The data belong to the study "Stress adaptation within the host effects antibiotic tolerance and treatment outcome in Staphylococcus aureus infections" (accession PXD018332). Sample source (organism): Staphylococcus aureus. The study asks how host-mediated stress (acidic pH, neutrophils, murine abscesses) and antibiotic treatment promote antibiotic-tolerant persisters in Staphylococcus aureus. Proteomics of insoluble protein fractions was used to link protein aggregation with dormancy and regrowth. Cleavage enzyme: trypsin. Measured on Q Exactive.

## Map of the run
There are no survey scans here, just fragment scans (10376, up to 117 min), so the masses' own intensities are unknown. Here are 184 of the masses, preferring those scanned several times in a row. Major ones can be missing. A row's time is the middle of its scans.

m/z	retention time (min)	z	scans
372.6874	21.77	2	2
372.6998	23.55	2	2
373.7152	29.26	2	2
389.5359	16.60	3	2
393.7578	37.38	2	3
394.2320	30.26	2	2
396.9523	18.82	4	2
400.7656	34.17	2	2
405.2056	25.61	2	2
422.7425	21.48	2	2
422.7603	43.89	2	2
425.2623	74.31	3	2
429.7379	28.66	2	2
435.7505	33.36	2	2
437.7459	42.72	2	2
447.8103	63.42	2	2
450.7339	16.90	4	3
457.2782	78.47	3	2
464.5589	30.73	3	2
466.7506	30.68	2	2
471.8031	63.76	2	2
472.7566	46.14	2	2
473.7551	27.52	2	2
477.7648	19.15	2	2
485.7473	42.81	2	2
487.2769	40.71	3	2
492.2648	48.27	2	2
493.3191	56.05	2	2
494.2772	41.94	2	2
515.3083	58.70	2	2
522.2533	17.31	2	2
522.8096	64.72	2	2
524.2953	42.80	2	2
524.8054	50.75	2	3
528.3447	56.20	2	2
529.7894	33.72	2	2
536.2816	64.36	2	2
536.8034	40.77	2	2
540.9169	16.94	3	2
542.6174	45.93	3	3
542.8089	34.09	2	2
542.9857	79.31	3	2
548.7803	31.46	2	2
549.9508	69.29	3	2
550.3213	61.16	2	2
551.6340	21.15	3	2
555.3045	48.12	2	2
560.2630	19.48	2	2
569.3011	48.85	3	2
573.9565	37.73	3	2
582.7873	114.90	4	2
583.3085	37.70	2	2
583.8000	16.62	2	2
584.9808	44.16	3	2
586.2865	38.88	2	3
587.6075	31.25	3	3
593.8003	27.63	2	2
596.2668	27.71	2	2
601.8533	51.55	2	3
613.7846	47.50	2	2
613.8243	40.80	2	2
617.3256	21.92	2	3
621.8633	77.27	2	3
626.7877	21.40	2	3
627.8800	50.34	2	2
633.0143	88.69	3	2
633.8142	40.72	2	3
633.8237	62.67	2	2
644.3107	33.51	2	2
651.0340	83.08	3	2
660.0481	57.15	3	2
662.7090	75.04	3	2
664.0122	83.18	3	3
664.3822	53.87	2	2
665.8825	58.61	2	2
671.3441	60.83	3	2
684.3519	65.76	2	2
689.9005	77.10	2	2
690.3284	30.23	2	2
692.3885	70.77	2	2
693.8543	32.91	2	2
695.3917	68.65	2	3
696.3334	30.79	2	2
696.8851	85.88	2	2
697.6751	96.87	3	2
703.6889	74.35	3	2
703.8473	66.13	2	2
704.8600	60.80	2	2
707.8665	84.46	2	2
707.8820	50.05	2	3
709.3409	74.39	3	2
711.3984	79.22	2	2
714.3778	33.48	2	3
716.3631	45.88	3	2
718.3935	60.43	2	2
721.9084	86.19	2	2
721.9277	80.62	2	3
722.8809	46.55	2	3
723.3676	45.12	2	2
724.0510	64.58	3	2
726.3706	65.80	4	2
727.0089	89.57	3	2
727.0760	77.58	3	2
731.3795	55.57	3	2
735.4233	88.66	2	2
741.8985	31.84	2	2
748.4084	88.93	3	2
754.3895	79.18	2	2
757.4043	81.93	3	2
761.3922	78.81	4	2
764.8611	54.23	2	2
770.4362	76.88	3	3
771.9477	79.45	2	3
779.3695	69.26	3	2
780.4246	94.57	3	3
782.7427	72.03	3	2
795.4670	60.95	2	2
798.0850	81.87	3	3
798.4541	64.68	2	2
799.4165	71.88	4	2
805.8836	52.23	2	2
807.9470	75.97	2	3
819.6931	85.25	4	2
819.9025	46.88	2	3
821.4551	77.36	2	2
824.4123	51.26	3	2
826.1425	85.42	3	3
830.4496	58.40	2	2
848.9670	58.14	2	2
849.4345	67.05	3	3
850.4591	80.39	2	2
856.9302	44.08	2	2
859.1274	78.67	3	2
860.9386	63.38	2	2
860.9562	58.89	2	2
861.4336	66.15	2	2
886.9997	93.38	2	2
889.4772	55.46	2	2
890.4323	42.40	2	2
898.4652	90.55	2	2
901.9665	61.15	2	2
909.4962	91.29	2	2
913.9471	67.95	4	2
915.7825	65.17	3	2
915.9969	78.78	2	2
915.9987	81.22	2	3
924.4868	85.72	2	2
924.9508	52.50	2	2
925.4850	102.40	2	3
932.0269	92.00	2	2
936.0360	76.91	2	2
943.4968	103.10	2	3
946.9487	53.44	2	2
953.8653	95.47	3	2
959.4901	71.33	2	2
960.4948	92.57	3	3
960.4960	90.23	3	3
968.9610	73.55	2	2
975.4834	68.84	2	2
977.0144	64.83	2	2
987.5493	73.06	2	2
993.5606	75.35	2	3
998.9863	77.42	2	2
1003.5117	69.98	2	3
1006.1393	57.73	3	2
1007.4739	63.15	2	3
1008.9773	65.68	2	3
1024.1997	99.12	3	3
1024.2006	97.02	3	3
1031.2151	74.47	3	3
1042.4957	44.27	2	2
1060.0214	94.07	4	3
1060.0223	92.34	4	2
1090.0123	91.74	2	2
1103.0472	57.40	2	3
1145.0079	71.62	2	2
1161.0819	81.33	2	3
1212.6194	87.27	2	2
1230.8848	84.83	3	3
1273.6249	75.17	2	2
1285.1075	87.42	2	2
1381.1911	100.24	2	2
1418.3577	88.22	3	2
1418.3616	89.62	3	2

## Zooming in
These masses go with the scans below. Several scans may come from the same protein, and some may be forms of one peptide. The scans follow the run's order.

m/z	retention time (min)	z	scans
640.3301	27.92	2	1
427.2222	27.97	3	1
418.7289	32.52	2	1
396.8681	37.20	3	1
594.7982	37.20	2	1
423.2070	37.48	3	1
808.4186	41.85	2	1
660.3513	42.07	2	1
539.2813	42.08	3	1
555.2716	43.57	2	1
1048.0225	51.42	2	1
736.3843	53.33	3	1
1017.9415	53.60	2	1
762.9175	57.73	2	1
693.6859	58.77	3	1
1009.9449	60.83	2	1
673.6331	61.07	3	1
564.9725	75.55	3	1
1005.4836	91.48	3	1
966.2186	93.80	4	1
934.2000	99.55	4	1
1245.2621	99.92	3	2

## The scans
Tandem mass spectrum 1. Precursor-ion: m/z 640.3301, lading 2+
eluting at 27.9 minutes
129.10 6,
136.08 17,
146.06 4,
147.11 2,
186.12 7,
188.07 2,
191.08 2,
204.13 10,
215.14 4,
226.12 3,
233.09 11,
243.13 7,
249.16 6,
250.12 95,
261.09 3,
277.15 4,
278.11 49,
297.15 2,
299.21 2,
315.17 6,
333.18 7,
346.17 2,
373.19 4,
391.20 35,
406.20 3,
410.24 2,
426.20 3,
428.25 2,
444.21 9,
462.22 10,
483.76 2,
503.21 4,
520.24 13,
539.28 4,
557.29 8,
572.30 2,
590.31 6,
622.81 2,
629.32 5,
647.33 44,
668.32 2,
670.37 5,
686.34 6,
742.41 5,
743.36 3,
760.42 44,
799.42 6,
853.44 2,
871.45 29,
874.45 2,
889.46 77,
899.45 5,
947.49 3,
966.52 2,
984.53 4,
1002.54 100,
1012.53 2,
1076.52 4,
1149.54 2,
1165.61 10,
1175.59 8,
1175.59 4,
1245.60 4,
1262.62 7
Suggested sequence: NYIEIGKEEGK 0.99
Peaks accounted for: 1002.54 (y9), 250.12 (a2), 889.46 (y8), 278.11 (b2), 760.42 (y7), 647.33 (y6), 391.20 (b3), 871.45 (y8-H2O), 136.08 (imm Y), 520.24 (b4), 204.13 (y2), 1165.61 (y10), 462.22 (y4), 444.21 (y4-H2O), 243.13 (int(IE)), 186.12 (y2-H2O), 333.18 (y3), 590.31 (y5), 249.16 (int(YI-CO)), 315.17 (y3-H2O), 129.10 (y1-H2O), 629.32 (y6-H2O), 742.41 (y7-H2O), 984.53 (y9-H2O), 215.14 (int(IE-CO)), 1076.52 (b9), 503.21 (b4-NH3), 373.19 (b3-H2O), 277.15 (int(YI)), 406.20 (int(YIE)), 261.09 (b2-NH3), 947.49 (b8), 299.21 (int(IGK)), 428.25 (int(EIGK)), 147.11 (y1), 572.30 (y5-H2O)

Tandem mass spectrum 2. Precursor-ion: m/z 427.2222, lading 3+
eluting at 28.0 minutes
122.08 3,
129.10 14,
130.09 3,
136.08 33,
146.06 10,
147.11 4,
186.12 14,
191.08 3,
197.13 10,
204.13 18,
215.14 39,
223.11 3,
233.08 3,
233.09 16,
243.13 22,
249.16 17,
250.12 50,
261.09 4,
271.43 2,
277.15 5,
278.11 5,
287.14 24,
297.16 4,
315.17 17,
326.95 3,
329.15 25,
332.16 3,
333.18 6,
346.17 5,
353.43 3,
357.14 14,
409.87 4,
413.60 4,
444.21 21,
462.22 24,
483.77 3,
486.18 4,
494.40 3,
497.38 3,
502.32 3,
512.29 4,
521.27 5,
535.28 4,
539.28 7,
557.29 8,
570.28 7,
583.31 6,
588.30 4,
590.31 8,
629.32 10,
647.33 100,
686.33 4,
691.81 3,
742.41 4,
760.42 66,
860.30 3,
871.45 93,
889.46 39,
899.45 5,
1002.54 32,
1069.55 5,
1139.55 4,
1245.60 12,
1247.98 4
The same neutral mass as scan 1, at another charge and at about the same time. Recurring here: that scan's y2, y3, y4, y5, y6, y7, y8 and y9.
Suggested sequence: NYIEIGKEEGK 0.99
Peaks accounted for: 647.33 (y6), 871.45 (y8-H2O), 760.42 (y7), 250.12 (a2), 215.14 (int(IE-CO)), 889.46 (y8), 136.08 (imm Y), 1002.54 (y9), 462.22 (y4), 243.13 (int(IE)), 444.21 (y4-H2O), 204.13 (y2), 315.17 (y3-H2O), 249.16 (int(YI-CO)), 186.12 (y2-H2O), 129.10 (y1-H2O), 629.32 (y6-H2O), 590.31 (y5), 333.18 (y3), 583.31 (y10^2), 278.11 (b2), 277.15 (int(YI)), 297.16 (y8^3), 147.11 (y1), 261.09 (b2-NH3), 742.41 (y7-H2O), 130.09 (y1-NH3)

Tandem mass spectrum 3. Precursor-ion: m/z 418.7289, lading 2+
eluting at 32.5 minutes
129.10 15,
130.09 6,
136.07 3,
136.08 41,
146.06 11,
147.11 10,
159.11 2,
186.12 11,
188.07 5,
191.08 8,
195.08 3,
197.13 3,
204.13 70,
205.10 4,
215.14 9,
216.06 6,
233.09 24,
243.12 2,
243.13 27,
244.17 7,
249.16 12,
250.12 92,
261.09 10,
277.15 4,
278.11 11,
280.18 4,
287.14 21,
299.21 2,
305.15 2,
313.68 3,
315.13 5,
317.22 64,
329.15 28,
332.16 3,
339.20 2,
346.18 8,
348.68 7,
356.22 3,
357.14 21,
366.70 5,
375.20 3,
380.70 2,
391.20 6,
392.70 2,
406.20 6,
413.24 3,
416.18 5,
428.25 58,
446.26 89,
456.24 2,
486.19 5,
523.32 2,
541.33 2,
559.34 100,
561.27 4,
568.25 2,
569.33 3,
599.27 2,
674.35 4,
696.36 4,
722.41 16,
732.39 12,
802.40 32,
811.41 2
Against scan 2, this peptide measures about 443.20 Da lighter. Recurring here: scan 2's b2, y1 and y2. Shifted by that mass: that scan's y7 to 317.22 (y3 here), y8 to 446.26 (y4 here), y9 to 559.34 (y5 here).
Suggested sequence: NYIEIGK 0.99
Peaks accounted for: 559.34 (y5), 250.12 (a2), 446.26 (y4), 204.13 (y2), 317.22 (y3), 428.25 (y4-H2O), 136.08 (imm Y), 243.13 (int(IE)), 722.41 (y6), 129.10 (y1-H2O), 249.16 (int(YI-CO)), 186.12 (y2-H2O), 278.11 (b2), 147.11 (y1), 261.09 (b2-NH3), 215.14 (int(IE-CO)), 130.09 (y1-NH3), 391.20 (b3), 406.20 (int(YIE)), 277.15 (int(YI)), 280.18 (y5^2), 413.24 (int(IEIG)), 356.22 (int(IEI)), 541.33 (y5-H2O), 299.21 (y3-H2O)
Probable co-eluting peptide: EESVHLADMPK, 3+, precursor 419.20. Ions: 244.17 (y2), 375.20 (y3), 561.27 (y5), 674.35 (y6), 811.41 (y7)

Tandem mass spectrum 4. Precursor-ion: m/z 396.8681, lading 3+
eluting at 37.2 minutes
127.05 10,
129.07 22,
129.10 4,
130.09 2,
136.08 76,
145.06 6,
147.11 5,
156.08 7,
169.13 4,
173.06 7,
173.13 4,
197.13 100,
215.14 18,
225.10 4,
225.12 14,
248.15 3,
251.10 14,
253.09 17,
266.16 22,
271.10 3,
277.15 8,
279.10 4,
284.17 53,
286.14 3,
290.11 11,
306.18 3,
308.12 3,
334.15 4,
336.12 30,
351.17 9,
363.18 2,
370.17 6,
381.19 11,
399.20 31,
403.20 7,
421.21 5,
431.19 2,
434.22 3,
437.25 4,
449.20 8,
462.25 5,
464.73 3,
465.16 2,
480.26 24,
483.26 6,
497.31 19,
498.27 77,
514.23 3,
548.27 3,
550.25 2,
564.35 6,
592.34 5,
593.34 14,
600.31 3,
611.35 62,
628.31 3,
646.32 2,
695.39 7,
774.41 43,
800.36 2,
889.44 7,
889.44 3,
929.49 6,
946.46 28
Suggested sequence: EIGDYLVDHK 0.99
Peaks accounted for: 498.27 (y4), 136.08 (imm Y), 611.35 (y5), 284.17 (y2), 774.41 (y6), 399.20 (y3), 336.12 (int(GDY)), 946.46 (y8), 480.26 (y4-H2O), 266.16 (y2-H2O), 215.14 (a2), 253.09 (int(DH)), 225.12 (b2-H2O), 251.10 (int(DY-CO)), 593.34 (y5-H2O), 381.19 (y3-H2O), 449.20 (int(IGDY)), 277.15 (int(YL)), 173.06 (int(GD)), 145.06 (int(GD-CO)), 147.11 (y1), 129.10 (y1-H2O), 279.10 (int(DY)), 225.10 (int(DH-CO)), 306.18 (y5^2), 286.14 (int(IGD)), 464.73 (y8-H2O^2), 889.44 (y7), 130.09 (y1-NH3)

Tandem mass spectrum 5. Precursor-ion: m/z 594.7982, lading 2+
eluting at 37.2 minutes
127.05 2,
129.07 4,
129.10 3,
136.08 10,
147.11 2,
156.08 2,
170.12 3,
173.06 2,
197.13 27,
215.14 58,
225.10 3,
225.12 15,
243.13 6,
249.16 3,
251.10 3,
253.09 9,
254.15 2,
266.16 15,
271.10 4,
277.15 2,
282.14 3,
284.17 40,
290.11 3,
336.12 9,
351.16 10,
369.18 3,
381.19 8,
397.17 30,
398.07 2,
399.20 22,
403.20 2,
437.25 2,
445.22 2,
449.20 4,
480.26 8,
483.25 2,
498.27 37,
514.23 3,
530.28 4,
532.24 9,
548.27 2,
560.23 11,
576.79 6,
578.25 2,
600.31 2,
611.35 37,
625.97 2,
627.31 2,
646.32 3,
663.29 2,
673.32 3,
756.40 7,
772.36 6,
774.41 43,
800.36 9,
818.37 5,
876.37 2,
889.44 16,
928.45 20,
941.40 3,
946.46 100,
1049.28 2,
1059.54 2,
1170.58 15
Same neutral mass as scan 4, at another charge and at about the same time. Recurring here: that scan's y1, y2, y3, y4, y5, y6, y7 and y8.
Suggested sequence: EIGDYLVDHK 0.99
Peaks accounted for: 946.46 (y8), 215.14 (a2), 774.41 (y6), 284.17 (y2), 498.27 (y4), 611.35 (y5), 397.17 (b4-H2O), 399.20 (y3), 928.45 (y8-H2O), 889.44 (y7), 225.12 (b2-H2O), 266.16 (y2-H2O), 560.23 (b5-H2O), 136.08 (imm Y), 336.12 (int(GDY)), 253.09 (int(DH)), 480.26 (y4-H2O), 381.19 (y3-H2O), 756.40 (y6-H2O), 243.13 (b2), 449.20 (int(IGDY)), 530.28 (y9^2), 282.14 (b3-H2O), 249.16 (int(YL-CO)), 673.32 (b6-H2O), 129.10 (y1-H2O), 225.10 (int(DH-CO)), 578.25 (b5), 147.11 (y1), 1059.54 (y9), 173.06 (int(GD)), 445.22 (y7^2), 277.15 (int(YL))

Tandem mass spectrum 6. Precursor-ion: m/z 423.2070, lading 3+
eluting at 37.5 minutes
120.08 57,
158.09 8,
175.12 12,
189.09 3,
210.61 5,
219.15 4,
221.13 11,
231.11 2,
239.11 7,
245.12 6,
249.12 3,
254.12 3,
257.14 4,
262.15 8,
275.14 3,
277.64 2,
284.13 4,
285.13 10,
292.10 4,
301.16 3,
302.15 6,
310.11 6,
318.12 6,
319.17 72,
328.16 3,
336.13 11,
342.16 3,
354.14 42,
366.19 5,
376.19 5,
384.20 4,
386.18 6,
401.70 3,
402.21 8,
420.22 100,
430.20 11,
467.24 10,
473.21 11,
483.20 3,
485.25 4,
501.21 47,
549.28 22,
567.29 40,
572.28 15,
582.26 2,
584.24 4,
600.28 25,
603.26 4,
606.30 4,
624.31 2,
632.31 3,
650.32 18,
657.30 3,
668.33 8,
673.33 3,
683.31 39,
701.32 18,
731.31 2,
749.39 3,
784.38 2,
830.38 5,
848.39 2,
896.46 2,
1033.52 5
Suggested sequence: DTHFVTFTGSR 0.99
Peaks accounted for: 420.22 (y4), 319.17 (y3), 120.08 (imm F), 501.21 (b4), 354.14 (b3), 567.29 (y5), 683.31 (b6-H2O), 600.28 (b5), 549.28 (y5-H2O), 650.32 (y6-H2O), 701.32 (b6), 572.28 (a5), 175.12 (y1), 221.13 (int(TF-CO)), 336.13 (b3-H2O), 473.21 (a4), 285.13 (int(HF)), 402.21 (y4-H2O), 668.33 (y6), 262.15 (y2), 158.09 (y1-NH3), 239.11 (int(TH)), 386.18 (int(THF)), 302.15 (y3-NH3), 245.12 (y2-NH3), 830.38 (b7-H2O), 210.61 (y4^2), 1033.52 (y9-H2O), 485.25 (int(THFV)), 257.14 (int(HF-CO)), 384.20 (y7^2), 749.39 (y7-H2O), 249.12 (int(TF)), 189.09 (a2), 673.33 (a6), 342.16 (b6-H2O^2), 301.16 (y3-H2O), 275.14 (y5-H2O^2), 483.20 (b4-H2O), 582.26 (b5-H2O), 848.39 (b7), 231.11 (int(TF-H2O)), 896.46 (y8-H2O)

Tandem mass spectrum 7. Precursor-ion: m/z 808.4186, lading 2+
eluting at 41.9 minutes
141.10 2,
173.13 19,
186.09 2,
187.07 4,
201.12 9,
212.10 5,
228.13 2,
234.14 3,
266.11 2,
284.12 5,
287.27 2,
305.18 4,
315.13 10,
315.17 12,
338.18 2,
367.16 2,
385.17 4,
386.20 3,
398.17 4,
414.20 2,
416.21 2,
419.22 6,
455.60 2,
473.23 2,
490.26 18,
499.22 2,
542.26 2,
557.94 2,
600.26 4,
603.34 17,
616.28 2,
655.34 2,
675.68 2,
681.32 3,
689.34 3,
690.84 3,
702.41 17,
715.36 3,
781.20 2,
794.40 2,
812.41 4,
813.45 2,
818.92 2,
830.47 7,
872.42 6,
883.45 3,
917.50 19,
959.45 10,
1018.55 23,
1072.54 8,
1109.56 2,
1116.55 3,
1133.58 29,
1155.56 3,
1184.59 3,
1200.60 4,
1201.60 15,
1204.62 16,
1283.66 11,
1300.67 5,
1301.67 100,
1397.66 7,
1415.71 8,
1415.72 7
Suggested sequence: SINPADTSQVIANASK 0.99
Peaks accounted for: 1301.67 (y13), 1133.58 (y11), 1018.55 (y10), 173.13 (a2), 917.50 (y9), 490.26 (y5), 603.34 (y6), 702.41 (y7), 1204.62 (y12), 315.17 (b3), 1283.66 (y13-H2O), 201.12 (b2), 830.47 (y8), 1415.72 (y14), 419.22 (y4), 284.12 (int(PAD)), 212.10 (int(NP)), 187.07 (int(AD)), 600.26 (int(PADTSQ)), 385.17 (int(PADT)), 305.18 (y3), 398.17 (int(NPAD)), 1116.55 (y11-NH3), 681.32 (b7-H2O), 234.14 (y2), 228.13 (int(IN)), 813.45 (y8-NH3), 473.23 (y5-NH3), 416.21 (int(TSQV)), 186.09 (int(AN))

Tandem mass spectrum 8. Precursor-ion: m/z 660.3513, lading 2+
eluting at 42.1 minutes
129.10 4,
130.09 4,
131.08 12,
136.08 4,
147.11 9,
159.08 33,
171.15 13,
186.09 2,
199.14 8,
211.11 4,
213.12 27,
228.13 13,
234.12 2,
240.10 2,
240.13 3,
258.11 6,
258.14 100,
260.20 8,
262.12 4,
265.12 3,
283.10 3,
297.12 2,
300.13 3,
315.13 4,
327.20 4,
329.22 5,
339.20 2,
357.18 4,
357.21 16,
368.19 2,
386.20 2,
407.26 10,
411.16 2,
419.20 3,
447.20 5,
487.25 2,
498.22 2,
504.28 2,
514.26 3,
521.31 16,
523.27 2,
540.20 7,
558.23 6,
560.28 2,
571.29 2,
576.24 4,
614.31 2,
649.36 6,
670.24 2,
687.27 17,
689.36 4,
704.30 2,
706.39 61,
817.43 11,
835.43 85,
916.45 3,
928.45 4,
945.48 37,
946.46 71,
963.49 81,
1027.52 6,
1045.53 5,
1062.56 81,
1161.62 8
Suggested sequence: SAVVQEGQNFLK 0.99
Peaks accounted for: 258.14 (b3), 835.43 (y7), 1062.56 (y9), 963.49 (y8), 946.46 (y8-NH3), 706.39 (y6), 945.48 (y8-H2O), 159.08 (b2), 521.31 (y4), 357.21 (b4), 171.15 (int(VV-CO)), 228.13 (int(VQ)), 131.08 (a2), 817.43 (y7-H2O), 407.26 (y3), 147.11 (y1), 199.14 (int(VV)), 1161.62 (y10), 260.20 (y2), 649.36 (y5), 258.11 (int(QE)), 329.22 (a4), 447.20 (int(GQNF)), 1045.53 (y9-NH3), 315.13 (int(QEG)), 130.09 (y1-NH3), 689.36 (y6-NH3), 129.10 (y1-H2O), 357.18 (int(VQE)), 262.12 (int(NF)), 327.20 (int(VVQ)), 240.13 (b3-H2O), 300.13 (int(GQN)), 504.28 (y4-NH3), 614.31 (b6), 523.27 (y9-NH3^2), 297.12 (int(QEG-H2O)), 186.09 (int(GQ)), 240.10 (int(QE-H2O)), 339.20 (b4-H2O), 234.12 (int(NF-CO))

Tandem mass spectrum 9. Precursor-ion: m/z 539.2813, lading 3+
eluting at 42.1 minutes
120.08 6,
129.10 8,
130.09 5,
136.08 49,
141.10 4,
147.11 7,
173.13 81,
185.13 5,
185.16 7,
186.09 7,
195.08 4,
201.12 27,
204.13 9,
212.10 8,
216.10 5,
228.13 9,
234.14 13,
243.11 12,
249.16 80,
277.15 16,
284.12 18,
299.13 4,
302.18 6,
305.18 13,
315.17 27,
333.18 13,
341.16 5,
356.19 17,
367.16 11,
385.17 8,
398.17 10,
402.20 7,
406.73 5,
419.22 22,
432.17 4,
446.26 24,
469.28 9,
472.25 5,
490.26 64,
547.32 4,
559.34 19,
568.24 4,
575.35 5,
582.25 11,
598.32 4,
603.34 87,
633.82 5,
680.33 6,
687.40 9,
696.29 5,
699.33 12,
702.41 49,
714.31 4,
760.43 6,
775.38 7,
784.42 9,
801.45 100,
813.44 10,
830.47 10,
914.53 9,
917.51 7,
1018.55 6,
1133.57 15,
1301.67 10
Same neutral mass as scan 7, in a different charge state and at about the same time. The peaks in common include scan 7's y5, y6, y7, y8, y9, y10, y11 and y13.
Suggested sequence: SINPADTSQVIANASK 0.99
Peaks accounted for: 603.34 (y6), 173.13 (a2), 490.26 (y5), 702.41 (y7), 201.12 (b2), 315.17 (b3), 419.22 (y4), 284.12 (int(PAD)), 1133.57 (y11), 234.14 (y2), 305.18 (y3), 699.33 (b7), 1301.67 (y13), 398.17 (int(NPAD)), 830.47 (y8), 813.44 (y8-NH3), 228.13 (int(IN)), 385.17 (int(PADT)), 129.10 (y1-H2O), 212.10 (int(NP)), 147.11 (y1), 186.09 (int(AN)), 917.51 (y9), 402.20 (y4-NH3), 302.18 (y6^2), 1018.55 (y10), 472.25 (y5-H2O), 406.73 (y8-H2O^2), 216.10 (int(SQ)), 130.09 (y1-NH3), 185.13 (int(IA)), 432.17 (int(DTSQ))

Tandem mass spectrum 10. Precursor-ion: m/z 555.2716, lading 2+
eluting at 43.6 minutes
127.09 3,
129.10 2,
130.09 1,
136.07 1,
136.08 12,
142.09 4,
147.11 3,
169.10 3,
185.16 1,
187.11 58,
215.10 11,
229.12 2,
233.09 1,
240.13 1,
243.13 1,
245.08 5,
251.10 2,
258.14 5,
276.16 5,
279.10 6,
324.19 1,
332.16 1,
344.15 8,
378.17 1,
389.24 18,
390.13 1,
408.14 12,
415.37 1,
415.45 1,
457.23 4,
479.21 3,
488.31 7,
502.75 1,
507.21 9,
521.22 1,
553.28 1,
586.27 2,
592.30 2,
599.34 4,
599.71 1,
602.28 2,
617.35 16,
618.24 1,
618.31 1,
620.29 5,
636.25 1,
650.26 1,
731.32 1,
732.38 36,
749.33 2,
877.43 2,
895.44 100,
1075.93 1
Suggested sequence: DVYDEVLEK 0.99
Peaks accounted for: 895.44 (y7), 187.11 (a2), 732.38 (y6), 389.24 (y3), 617.35 (y5), 408.14 (int(YDE)), 136.08 (imm Y), 215.10 (b2), 507.21 (int(VYDE)), 344.15 (int(DEV)), 488.31 (y4), 279.10 (int(YD)), 276.16 (y2), 258.14 (y2-H2O), 245.08 (int(DE)), 599.34 (y5-H2O), 457.23 (int(DEVL)), 147.11 (y1), 129.10 (y1-H2O), 229.12 (int(EV)), 877.43 (y7-H2O), 251.10 (int(YD-CO)), 243.13 (int(LE)), 378.17 (b3), 130.09 (y1-NH3), 390.13 (int(YDE-H2O))

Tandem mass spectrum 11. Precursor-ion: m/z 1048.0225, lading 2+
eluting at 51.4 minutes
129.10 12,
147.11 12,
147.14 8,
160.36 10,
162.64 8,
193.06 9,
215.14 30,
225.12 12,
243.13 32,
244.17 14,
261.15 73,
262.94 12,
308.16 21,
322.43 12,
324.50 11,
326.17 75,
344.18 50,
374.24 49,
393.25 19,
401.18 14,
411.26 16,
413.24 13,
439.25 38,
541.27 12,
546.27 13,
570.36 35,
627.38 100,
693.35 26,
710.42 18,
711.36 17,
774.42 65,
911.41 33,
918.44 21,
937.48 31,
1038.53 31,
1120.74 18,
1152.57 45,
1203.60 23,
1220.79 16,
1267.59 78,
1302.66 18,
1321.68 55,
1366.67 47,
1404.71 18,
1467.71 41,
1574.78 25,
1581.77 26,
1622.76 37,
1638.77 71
Suggested sequence: ELTLGNTVDNTYM(+15.99)GPVINK 0.99
Peaks accounted for: 627.38 (y6), 1267.59 (y11), 326.17 (b3-H2O), 261.15 (y2), 1638.77 (y15), 774.42 (y7), 344.18 (b3), 374.24 (y3), 1366.67 (y12), 1152.57 (y10), 1467.71 (y13), 439.25 (b4-H2O), 570.36 (y5), 243.13 (b2), 937.48 (y8), 1038.53 (y9), 215.14 (a2), 1581.77 (y14), 1574.78 (y15-CH4SO), 1203.60 (y11-CH4SO), 918.44 (y17-NH3^2), 710.42 (y7-CH4SO), 1302.66 (y12-CH4SO), 711.36 (b7-H2O), 401.18 (int(M(+15.99)GPV)), 129.10 (y1-H2O), 147.11 (y1), 225.12 (b2-H2O)

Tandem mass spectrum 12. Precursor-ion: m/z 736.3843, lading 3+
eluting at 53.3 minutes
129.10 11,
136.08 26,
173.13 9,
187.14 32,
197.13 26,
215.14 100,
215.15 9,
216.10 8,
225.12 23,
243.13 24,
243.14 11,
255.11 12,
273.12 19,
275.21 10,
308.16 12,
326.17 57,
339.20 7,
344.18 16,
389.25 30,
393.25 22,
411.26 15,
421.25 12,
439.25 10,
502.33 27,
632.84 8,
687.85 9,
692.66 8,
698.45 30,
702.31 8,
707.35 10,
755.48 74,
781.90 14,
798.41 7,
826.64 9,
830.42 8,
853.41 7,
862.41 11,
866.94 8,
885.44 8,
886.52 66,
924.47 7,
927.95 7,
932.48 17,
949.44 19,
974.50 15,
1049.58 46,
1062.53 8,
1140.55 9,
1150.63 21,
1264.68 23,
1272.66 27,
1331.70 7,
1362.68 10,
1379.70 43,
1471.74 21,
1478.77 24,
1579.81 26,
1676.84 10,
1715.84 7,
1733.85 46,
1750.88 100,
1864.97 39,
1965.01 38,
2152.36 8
Against scan 11, this peptide measures about 112.10 Da heavier. The peaks in common include that scan's b2 and b3. Moved by the same mass: scan 11's y7 to 886.52 (y8 here), y8 to 1049.58 (y9 here), y9 to 1150.63 (y10 here), y10 to 1264.68 (y11 here), y11 to 1379.70 (y12 here).
Suggested sequence: ELTLGNTVDNTYMGPVINKK 0.99
Peaks accounted for: 1750.88 (y16), 215.14 (a2), 755.48 (y7), 886.52 (y8), 326.17 (b3-H2O), 1049.58 (y9), 1733.85 (y16-NH3), 1379.70 (y12), 1965.01 (y18), 698.45 (y6), 389.25 (y3), 502.33 (y4), 197.13 (int(PV)), 136.08 (imm Y), 1579.81 (y14), 243.13 (b2), 1478.77 (y13), 225.12 (b2-H2O), 1264.68 (y11), 1150.63 (y10), 273.12 (int(GNT)), 932.48 (y17^2), 344.18 (b3), 974.50 (y18-NH3^2), 781.90 (y14-NH3^2), 255.11 (int(GNT-H2O)), 243.14 (int(NK)), 129.10 (y1-H2O), 1676.84 (y15-NH3), 1362.68 (y12-NH3), 275.21 (y2), 439.25 (b4-H2O), 1140.55 (b11-H2O), 215.15 (int(NK-CO)), 216.10 (int(NT)), 632.84 (y11^2), 866.94 (y16-H2O^2)

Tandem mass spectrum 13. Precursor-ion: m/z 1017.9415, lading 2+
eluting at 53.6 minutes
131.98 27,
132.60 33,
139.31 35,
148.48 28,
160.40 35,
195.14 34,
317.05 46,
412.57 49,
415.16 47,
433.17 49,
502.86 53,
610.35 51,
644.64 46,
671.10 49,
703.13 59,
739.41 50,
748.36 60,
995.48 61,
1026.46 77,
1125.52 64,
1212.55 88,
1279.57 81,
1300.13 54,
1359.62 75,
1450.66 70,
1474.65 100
Suggested sequence: NEPGYDFSVQENVDM(+15.99)FK 0.90
Peaks accounted for: 1474.65 (y12), 1212.55 (y10), 1026.46 (y8), 1359.62 (y11), 1125.52 (y9), 433.17 (int(PGYD))

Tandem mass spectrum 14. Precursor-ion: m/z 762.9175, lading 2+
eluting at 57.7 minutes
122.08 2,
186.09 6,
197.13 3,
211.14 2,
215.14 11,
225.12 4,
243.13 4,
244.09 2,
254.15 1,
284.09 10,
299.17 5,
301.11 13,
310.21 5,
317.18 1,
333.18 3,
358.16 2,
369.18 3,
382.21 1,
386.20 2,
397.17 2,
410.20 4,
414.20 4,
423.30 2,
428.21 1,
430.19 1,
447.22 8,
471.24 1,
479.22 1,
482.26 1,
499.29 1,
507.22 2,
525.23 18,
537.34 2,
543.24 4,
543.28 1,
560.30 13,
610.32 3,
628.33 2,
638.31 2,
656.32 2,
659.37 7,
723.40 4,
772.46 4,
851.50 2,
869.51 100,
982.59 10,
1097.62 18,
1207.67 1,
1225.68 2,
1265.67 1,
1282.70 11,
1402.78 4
Suggested sequence: ELGQDIPLVINGEK 0.99
Peaks accounted for: 869.51 (y8), 525.23 (b5-H2O), 1097.62 (y10), 560.30 (y5), 301.11 (int(GQD)), 1282.70 (y12), 215.14 (a2), 982.59 (y9), 447.22 (y4), 659.37 (y6), 186.09 (int(GQ)), 299.17 (int(LGQ)), 310.21 (int(PLV)), 410.20 (b4-H2O), 225.12 (b2-H2O), 414.20 (int(LGQD)), 772.46 (y7), 543.24 (b5), 243.13 (b2), 333.18 (y3), 211.14 (int(IP)), 423.30 (int(IPLV)), 656.32 (b6), 851.50 (y8-H2O), 537.34 (int(PLVIN)), 244.09 (int(QD)), 638.31 (b6-H2O), 628.33 (a6), 1225.68 (y11), 1265.67 (y12-NH3), 543.28 (y5-NH3), 430.19 (y4-NH3), 1207.67 (y11-H2O), 428.21 (b4)

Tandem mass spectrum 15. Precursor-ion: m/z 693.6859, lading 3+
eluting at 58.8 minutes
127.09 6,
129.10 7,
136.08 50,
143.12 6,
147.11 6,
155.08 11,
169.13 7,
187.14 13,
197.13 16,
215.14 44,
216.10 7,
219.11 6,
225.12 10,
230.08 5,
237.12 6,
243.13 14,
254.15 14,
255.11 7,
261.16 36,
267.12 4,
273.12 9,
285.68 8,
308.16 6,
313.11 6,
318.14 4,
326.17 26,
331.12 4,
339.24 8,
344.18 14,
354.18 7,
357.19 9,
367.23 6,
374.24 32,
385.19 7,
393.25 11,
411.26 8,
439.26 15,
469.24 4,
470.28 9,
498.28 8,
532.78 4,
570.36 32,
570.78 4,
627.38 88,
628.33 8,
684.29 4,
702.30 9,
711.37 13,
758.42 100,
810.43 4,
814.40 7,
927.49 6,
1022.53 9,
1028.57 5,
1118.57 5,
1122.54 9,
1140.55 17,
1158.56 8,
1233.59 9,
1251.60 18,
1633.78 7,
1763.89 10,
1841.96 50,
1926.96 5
Compared with scan 11, the neutral mass is about 15.99 Da lighter. Recurring here: scan 11's b2, b3, y1, y2, y3, y5 and y6. Moved by the same mass: scan 11's y7 to 758.42, y9 to 1022.53, y11 to 1251.60.
Suggested sequence: ELTLGNTVDNTYMGPVINK 0.99
Peaks accounted for: 758.42 (y7), 627.38 (y6), 136.08 (imm Y), 215.14 (a2), 261.16 (y2), 374.24 (y3), 570.36 (y5), 326.17 (b3-H2O), 1251.60 (y11), 1140.55 (b11-H2O), 197.13 (int(PV)), 439.26 (b4-H2O), 243.13 (b2), 344.18 (b3), 254.15 (int(GPV)), 711.37 (b7-H2O), 155.08 (int(GP)), 225.12 (b2-H2O), 1233.59 (y11-H2O), 273.12 (int(GNT)), 1022.53 (y9), 285.68 (y5^2), 1158.56 (b11), 628.33 (b6), 169.13 (int(PV-CO)), 385.19 (int(MGPV)), 255.11 (int(GNT-H2O)), 216.10 (int(NT)), 129.10 (y1-H2O), 127.09 (int(GP-CO)), 367.23 (int(GPVI)), 313.11 (int(DNT-H2O)), 147.11 (y1), 230.08 (int(DN)), 1118.57 (y10-H2O), 331.12 (int(DNT)), 810.43 (b8-H2O)

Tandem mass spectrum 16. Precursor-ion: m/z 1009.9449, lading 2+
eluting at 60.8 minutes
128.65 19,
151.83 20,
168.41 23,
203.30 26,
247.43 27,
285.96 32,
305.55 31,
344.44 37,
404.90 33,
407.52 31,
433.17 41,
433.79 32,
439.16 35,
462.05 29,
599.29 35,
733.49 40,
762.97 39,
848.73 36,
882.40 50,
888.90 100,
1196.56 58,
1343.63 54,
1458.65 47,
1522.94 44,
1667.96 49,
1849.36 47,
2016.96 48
Relative to scan 13, the neutral mass is about 15.99 Da lighter. Shifted by that mass: that scan's y10 to 1196.56, y11 to 1343.63, y12 to 1458.65.
Suggested sequence: NEPGYDFSVQENVDMFK 0.90
Peaks accounted for: 1196.56 (y10), 1343.63 (y11), 882.40 (y7), 1458.65 (y12)

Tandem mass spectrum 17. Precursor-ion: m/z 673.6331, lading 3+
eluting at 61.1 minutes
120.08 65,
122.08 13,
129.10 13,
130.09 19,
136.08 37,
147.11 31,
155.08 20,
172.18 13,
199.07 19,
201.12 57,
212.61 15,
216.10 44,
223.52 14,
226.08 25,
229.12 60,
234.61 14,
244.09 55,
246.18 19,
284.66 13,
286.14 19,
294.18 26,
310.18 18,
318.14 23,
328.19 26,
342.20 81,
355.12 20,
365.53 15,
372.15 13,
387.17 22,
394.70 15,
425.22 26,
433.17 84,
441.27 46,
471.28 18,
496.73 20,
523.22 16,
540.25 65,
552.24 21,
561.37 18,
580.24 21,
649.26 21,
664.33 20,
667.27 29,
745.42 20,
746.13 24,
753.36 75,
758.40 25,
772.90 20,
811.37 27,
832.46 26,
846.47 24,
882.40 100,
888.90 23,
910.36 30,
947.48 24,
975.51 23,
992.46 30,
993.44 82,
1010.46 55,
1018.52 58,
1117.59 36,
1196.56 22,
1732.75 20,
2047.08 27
Suggested sequence: NEPGYDFSVQENVDMFK 0.99
Peaks accounted for: 882.40 (y7), 433.17 (int(PGYD)), 993.44 (y8-NH3), 753.36 (y6), 120.08 (imm F), 540.25 (y4), 1010.46 (y8), 244.09 (b2), 216.10 (a2), 136.08 (imm Y), 147.11 (y1), 910.36 (b8), 667.27 (int(PGYDFS)), 425.22 (y3), 294.18 (y2), 226.08 (b2-H2O), 318.14 (int(PGY)), 1196.56 (y10), 580.24 (int(PGYDF)), 155.08 (int(PG)), 496.73 (y8-H2O^2), 130.09 (y1-NH3), 523.22 (y4-NH3), 129.10 (y1-H2O), 372.15 (int(QEN))

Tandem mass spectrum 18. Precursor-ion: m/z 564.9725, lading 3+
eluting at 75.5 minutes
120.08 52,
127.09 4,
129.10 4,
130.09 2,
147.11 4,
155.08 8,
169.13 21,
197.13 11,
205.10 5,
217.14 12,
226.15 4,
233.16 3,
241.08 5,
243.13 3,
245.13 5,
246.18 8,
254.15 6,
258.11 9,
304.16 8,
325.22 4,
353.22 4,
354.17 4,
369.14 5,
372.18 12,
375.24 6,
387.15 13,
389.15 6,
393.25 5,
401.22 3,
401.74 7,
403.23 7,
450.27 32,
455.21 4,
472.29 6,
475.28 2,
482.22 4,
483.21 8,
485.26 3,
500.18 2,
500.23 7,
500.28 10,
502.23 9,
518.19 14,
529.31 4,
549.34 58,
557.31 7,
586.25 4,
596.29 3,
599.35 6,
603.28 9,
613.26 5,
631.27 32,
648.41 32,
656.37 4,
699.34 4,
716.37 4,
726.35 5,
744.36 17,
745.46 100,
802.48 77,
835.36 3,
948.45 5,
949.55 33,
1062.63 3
Suggested sequence: IMQEEIFGPVVGFVK 0.99
Peaks accounted for: 745.46 (y7), 802.48 (y8), 549.34 (y5), 120.08 (imm F), 949.55 (y9), 631.27 (b5), 450.27 (y4), 648.41 (y6), 744.36 (b6), 518.19 (int(MQEE)), 387.15 (int(QEE)), 217.14 (a2), 372.18 (int(EEI)), 197.13 (y3^2), 500.28 (int(PVVGF)), 603.28 (a5), 502.23 (b4), 258.11 (int(QE)), 246.18 (y2), 155.08 (int(GP)), 304.16 (int(VGF)), 403.23 (int(VVGF)), 401.74 (y8^2), 500.23 (int(QEEI)), 254.15 (int(GPV)), 375.24 (y3-H2O), 389.15 (int(MQE)), 599.35 (int(PVVGFV)), 613.26 (b5-H2O), 948.45 (b8), 726.35 (b6-H2O), 205.10 (int(FG)), 393.25 (y3), 245.13 (b2), 369.14 (int(QEE-H2O)), 354.17 (int(EEI-H2O)), 716.37 (a6), 353.22 (int(GPVV)), 127.09 (int(GP-CO)), 147.11 (y1), 129.10 (y1-H2O), 401.22 (int(FGPV)), 243.13 (int(EI)), 1062.63 (y10), 130.09 (y1-NH3), 475.28 (y9^2)

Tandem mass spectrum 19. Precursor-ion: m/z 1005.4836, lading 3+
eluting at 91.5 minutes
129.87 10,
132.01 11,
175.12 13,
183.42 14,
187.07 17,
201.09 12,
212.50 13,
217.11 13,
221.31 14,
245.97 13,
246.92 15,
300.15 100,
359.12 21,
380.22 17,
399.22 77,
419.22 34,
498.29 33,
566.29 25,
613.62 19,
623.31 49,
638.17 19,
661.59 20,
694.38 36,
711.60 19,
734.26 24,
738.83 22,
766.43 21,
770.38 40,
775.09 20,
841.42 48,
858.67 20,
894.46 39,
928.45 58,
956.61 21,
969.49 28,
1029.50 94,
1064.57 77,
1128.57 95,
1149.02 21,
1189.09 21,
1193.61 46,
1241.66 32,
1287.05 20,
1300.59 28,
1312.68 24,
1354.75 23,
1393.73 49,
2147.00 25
Suggested sequence: DAIVVDENIDTDMAAEAIVTSAFGFSGQK 0.99
Peaks accounted for: 300.15 (b3), 1128.57 (y11), 1029.50 (y10), 399.22 (b4), 928.45 (y9), 623.31 (y6), 841.42 (y8), 770.38 (y7), 419.22 (y4), 498.29 (b5), 1241.66 (y12), 1300.59 (b12), 969.49 (b9), 566.29 (y5), 1312.68 (y13), 359.12 (int(DEN)), 187.07 (b2), 201.09 (int(AE))

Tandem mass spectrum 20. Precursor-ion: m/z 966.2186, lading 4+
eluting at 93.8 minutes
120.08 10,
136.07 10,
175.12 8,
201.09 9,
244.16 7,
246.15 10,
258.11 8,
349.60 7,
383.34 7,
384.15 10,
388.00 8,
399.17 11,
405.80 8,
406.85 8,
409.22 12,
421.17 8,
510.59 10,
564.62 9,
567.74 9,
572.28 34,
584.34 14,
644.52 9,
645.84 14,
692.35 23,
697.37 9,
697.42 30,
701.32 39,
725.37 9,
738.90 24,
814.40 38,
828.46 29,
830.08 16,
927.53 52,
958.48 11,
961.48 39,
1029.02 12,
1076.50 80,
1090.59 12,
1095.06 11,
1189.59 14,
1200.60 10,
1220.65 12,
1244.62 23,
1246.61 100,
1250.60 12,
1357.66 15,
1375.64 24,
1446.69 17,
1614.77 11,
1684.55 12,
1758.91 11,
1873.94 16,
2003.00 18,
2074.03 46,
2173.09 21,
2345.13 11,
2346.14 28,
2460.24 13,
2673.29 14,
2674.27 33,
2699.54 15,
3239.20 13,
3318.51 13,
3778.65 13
Suggested sequence: KAEIAAIMVYEAGKPWDEAVGDAAEGIDFIEYYAR 0.99
Peaks accounted for: 1246.61 (y10), 1076.50 (y8), 927.53 (b9), 2074.03 (b19), 701.32 (y5), 961.48 (y7), 814.40 (y6), 572.28 (y4), 2674.27 (b26 M+1), 697.42 (b7), 828.46 (b8), 2346.14 (b22 M+1), 1375.64 (y11), 2173.09 (b20), 2003.00 (b18), 1446.69 (y12), 1873.94 (b17), 1357.66 (y11-H2O), 1189.59 (y9), 584.34 (b6), 645.84 (b12^2), 2673.29 (b26), 409.22 (y3), 1090.59 (b10), 1029.02 (b19-NH3^2), 1758.91 (b16), 399.17 (int(PWD)), 2345.13 (b22), 120.08 (imm F), 246.15 (y2), 136.07 (imm Y), 201.09 (int(AE)), 175.12 (y1), 421.17 (int(YEAG)), 258.11 (int(EAG))

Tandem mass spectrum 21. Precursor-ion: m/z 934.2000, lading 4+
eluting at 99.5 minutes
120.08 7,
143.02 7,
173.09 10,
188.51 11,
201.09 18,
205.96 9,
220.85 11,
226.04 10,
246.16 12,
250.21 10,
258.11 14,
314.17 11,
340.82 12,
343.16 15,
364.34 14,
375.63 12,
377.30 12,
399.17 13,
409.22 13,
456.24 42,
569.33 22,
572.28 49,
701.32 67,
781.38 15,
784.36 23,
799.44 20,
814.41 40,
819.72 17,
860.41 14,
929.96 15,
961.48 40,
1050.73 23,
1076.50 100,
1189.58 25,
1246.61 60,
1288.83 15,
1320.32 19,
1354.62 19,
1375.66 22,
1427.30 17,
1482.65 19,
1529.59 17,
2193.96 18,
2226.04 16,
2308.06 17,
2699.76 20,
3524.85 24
Against scan 20, this peptide measures about 128.07 Da lighter. The peaks in common include that scan's y4, y5, y6, y7, y8, y9, y10 and y11. Moved by the same mass: scan 20's b9 to 799.44 (b8 here).
Suggested sequence: AEIAAIMVYEAGKPWDEAVGDAAEGIDFIEYYAR 0.90
Peaks accounted for: 1076.50 (y8), 701.32 (y5), 1246.61 (y10), 572.28 (y4), 456.24 (b5), 814.41 (y6), 961.48 (y7), 1189.58 (y9), 1375.66 (y11), 569.33 (b6), 799.44 (b8), 201.09 (b2), 343.16 (int(AVGD)), 258.11 (int(EAG)), 409.22 (y3), 399.17 (int(PWD)), 246.16 (y2), 314.17 (b3), 173.09 (a2), 120.08 (imm F)

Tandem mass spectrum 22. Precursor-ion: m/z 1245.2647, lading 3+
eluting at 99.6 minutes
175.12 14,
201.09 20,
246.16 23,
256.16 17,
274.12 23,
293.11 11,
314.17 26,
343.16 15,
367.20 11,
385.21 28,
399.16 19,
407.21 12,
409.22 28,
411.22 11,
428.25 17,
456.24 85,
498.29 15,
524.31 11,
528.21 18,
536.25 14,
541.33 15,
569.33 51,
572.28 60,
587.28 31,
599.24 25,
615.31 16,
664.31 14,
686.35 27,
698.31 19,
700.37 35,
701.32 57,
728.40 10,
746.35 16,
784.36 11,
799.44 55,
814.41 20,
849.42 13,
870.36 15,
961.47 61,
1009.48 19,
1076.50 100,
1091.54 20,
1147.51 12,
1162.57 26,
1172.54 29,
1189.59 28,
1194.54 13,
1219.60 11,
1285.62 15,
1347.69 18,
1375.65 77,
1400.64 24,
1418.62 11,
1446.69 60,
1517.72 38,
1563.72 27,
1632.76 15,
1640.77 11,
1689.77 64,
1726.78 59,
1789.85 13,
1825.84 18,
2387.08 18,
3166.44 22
The same neutral mass as scan 21, in a different charge state and at about the same time. Shared peaks include that scan's y3, y4, y5, y6, y7, y8, y9 and y11.
Suggested sequence: AEIAAIMVYEAGKPWDEAVGDAAEGIDFIEYYAR 0.99
Peaks accounted for: 1076.50 (y8), 456.24 (b5), 1375.65 (y11), 1689.77 (y15), 961.47 (y7), 1446.69 (y12), 572.28 (y4), 701.32 (y5), 799.44 (b8), 569.33 (b6), 1517.72 (y13), 700.37 (b7), 385.21 (b4), 409.22 (y3), 1189.59 (y9), 314.17 (b3), 1162.57 (b11), 599.24 (int(PWDEA)), 246.16 (y2), 1091.54 (b10), 814.41 (y6), 201.09 (b2), 698.31 (int(PWDEAV)), 399.16 (int(PWD)), 1347.69 (b13), 528.21 (int(PWDE)), 2387.08 (y21), 256.16 (int(IAA)), 428.25 (a5), 343.16 (int(AVGD)), 541.33 (a6), 1632.76 (y14), 175.12 (y1), 367.20 (b4-H2O), 1219.60 (b12), 293.11 (int(YE))

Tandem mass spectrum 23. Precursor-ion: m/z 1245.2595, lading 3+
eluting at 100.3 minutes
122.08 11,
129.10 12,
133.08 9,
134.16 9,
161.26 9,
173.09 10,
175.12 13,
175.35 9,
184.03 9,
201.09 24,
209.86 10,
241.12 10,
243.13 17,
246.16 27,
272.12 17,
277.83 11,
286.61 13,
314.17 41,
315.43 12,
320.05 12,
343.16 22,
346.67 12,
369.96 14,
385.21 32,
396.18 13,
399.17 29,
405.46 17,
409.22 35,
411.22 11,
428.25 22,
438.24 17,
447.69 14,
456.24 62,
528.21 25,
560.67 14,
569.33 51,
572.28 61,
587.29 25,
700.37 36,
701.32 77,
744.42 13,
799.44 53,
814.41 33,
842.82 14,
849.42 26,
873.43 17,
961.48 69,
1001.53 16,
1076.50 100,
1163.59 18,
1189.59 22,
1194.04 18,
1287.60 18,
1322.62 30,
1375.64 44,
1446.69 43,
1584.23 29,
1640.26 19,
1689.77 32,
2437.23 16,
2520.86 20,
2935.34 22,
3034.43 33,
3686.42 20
Same neutral mass as scan 21, at another charge. Recurring here: scan 21's y3, y4, y5, y6, y7, y8, y9 and y11.
Suggested sequence: AEIAAIMVYEAGKPWDEAVGDAAEGIDFIEYYAR 0.99
Peaks accounted for: 1076.50 (y8), 701.32 (y5), 961.48 (y7), 456.24 (b5), 572.28 (y4), 799.44 (b8), 569.33 (b6), 1375.64 (y11), 1446.69 (y12), 314.17 (b3), 700.37 (b7), 409.22 (y3), 3034.43 (y27), 814.41 (y6), 1689.77 (y15), 385.21 (b4), 399.17 (int(PWD)), 246.16 (y2), 528.21 (int(PWDE)), 201.09 (b2), 428.25 (a5), 2935.34 (y26), 1189.59 (y9), 343.16 (int(AVGD)), 1194.04 (y21^2), 243.13 (int(EI)), 438.24 (b5-H2O), 873.43 (b16^2), 272.12 (int(VGD)), 175.12 (y1), 173.09 (a2)

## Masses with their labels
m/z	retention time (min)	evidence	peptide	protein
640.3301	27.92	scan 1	NYIEIGKEEGK	rocA
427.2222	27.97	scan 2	NYIEIGKEEGK	rocA
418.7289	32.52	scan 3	NYIEIGK	rocA
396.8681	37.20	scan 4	EIGDYLVDHK	rocA
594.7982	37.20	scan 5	EIGDYLVDHK	rocA
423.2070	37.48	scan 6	DTHFVTFTGSR	rocA
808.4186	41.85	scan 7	SINPADTSQVIANASK	rocA
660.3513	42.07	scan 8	SAVVQEGQNFLK	rocA
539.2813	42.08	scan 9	SINPADTSQVIANASK	rocA
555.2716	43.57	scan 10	DVYDEVLEK	rocA
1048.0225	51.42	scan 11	ELTLGNTVDNTYM(+15.99)GPVINK	rocA
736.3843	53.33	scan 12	ELTLGNTVDNTYMGPVINKK	rocA
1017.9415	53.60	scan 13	NEPGYDFSVQENVDM(+15.99)FK	rocA
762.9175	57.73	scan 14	ELGQDIPLVINGEK	rocA
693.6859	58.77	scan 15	ELTLGNTVDNTYMGPVINK	rocA
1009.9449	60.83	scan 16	NEPGYDFSVQENVDMFK	rocA
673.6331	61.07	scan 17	NEPGYDFSVQENVDMFK	rocA
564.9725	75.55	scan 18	IMQEEIFGPVVGFVK	rocA
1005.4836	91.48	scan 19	DAIVVDENIDTDMAAEAIVTSAFGFSGQK	rocA
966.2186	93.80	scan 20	KAEIAAIMVYEAGKPWDEAVGDAAEGIDFIEYYAR	rocA
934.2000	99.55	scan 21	AEIAAIMVYEAGKPWDEAVGDAAEGIDFIEYYAR	rocA
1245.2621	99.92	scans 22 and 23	AEIAAIMVYEAGKPWDEAVGDAAEGIDFIEYYAR	rocA

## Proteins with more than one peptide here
- Scans 1, 2, 3, 4, 5, 6, 7, 8, 9, 10, 11, 12, 13, 14, 15, 16, 17, 18, 19, 20, 21, 22 and 23: 15 peptides of 1-pyrroline-5-carboxylate dehydrogenase (rocA, P63939). These scans cover residues 7-23, 32-45, 54-69, 112-146, 240-260, 270-281, 291-319, 331-339, 346-365, 372-382 and 411-425 of its 514 residues.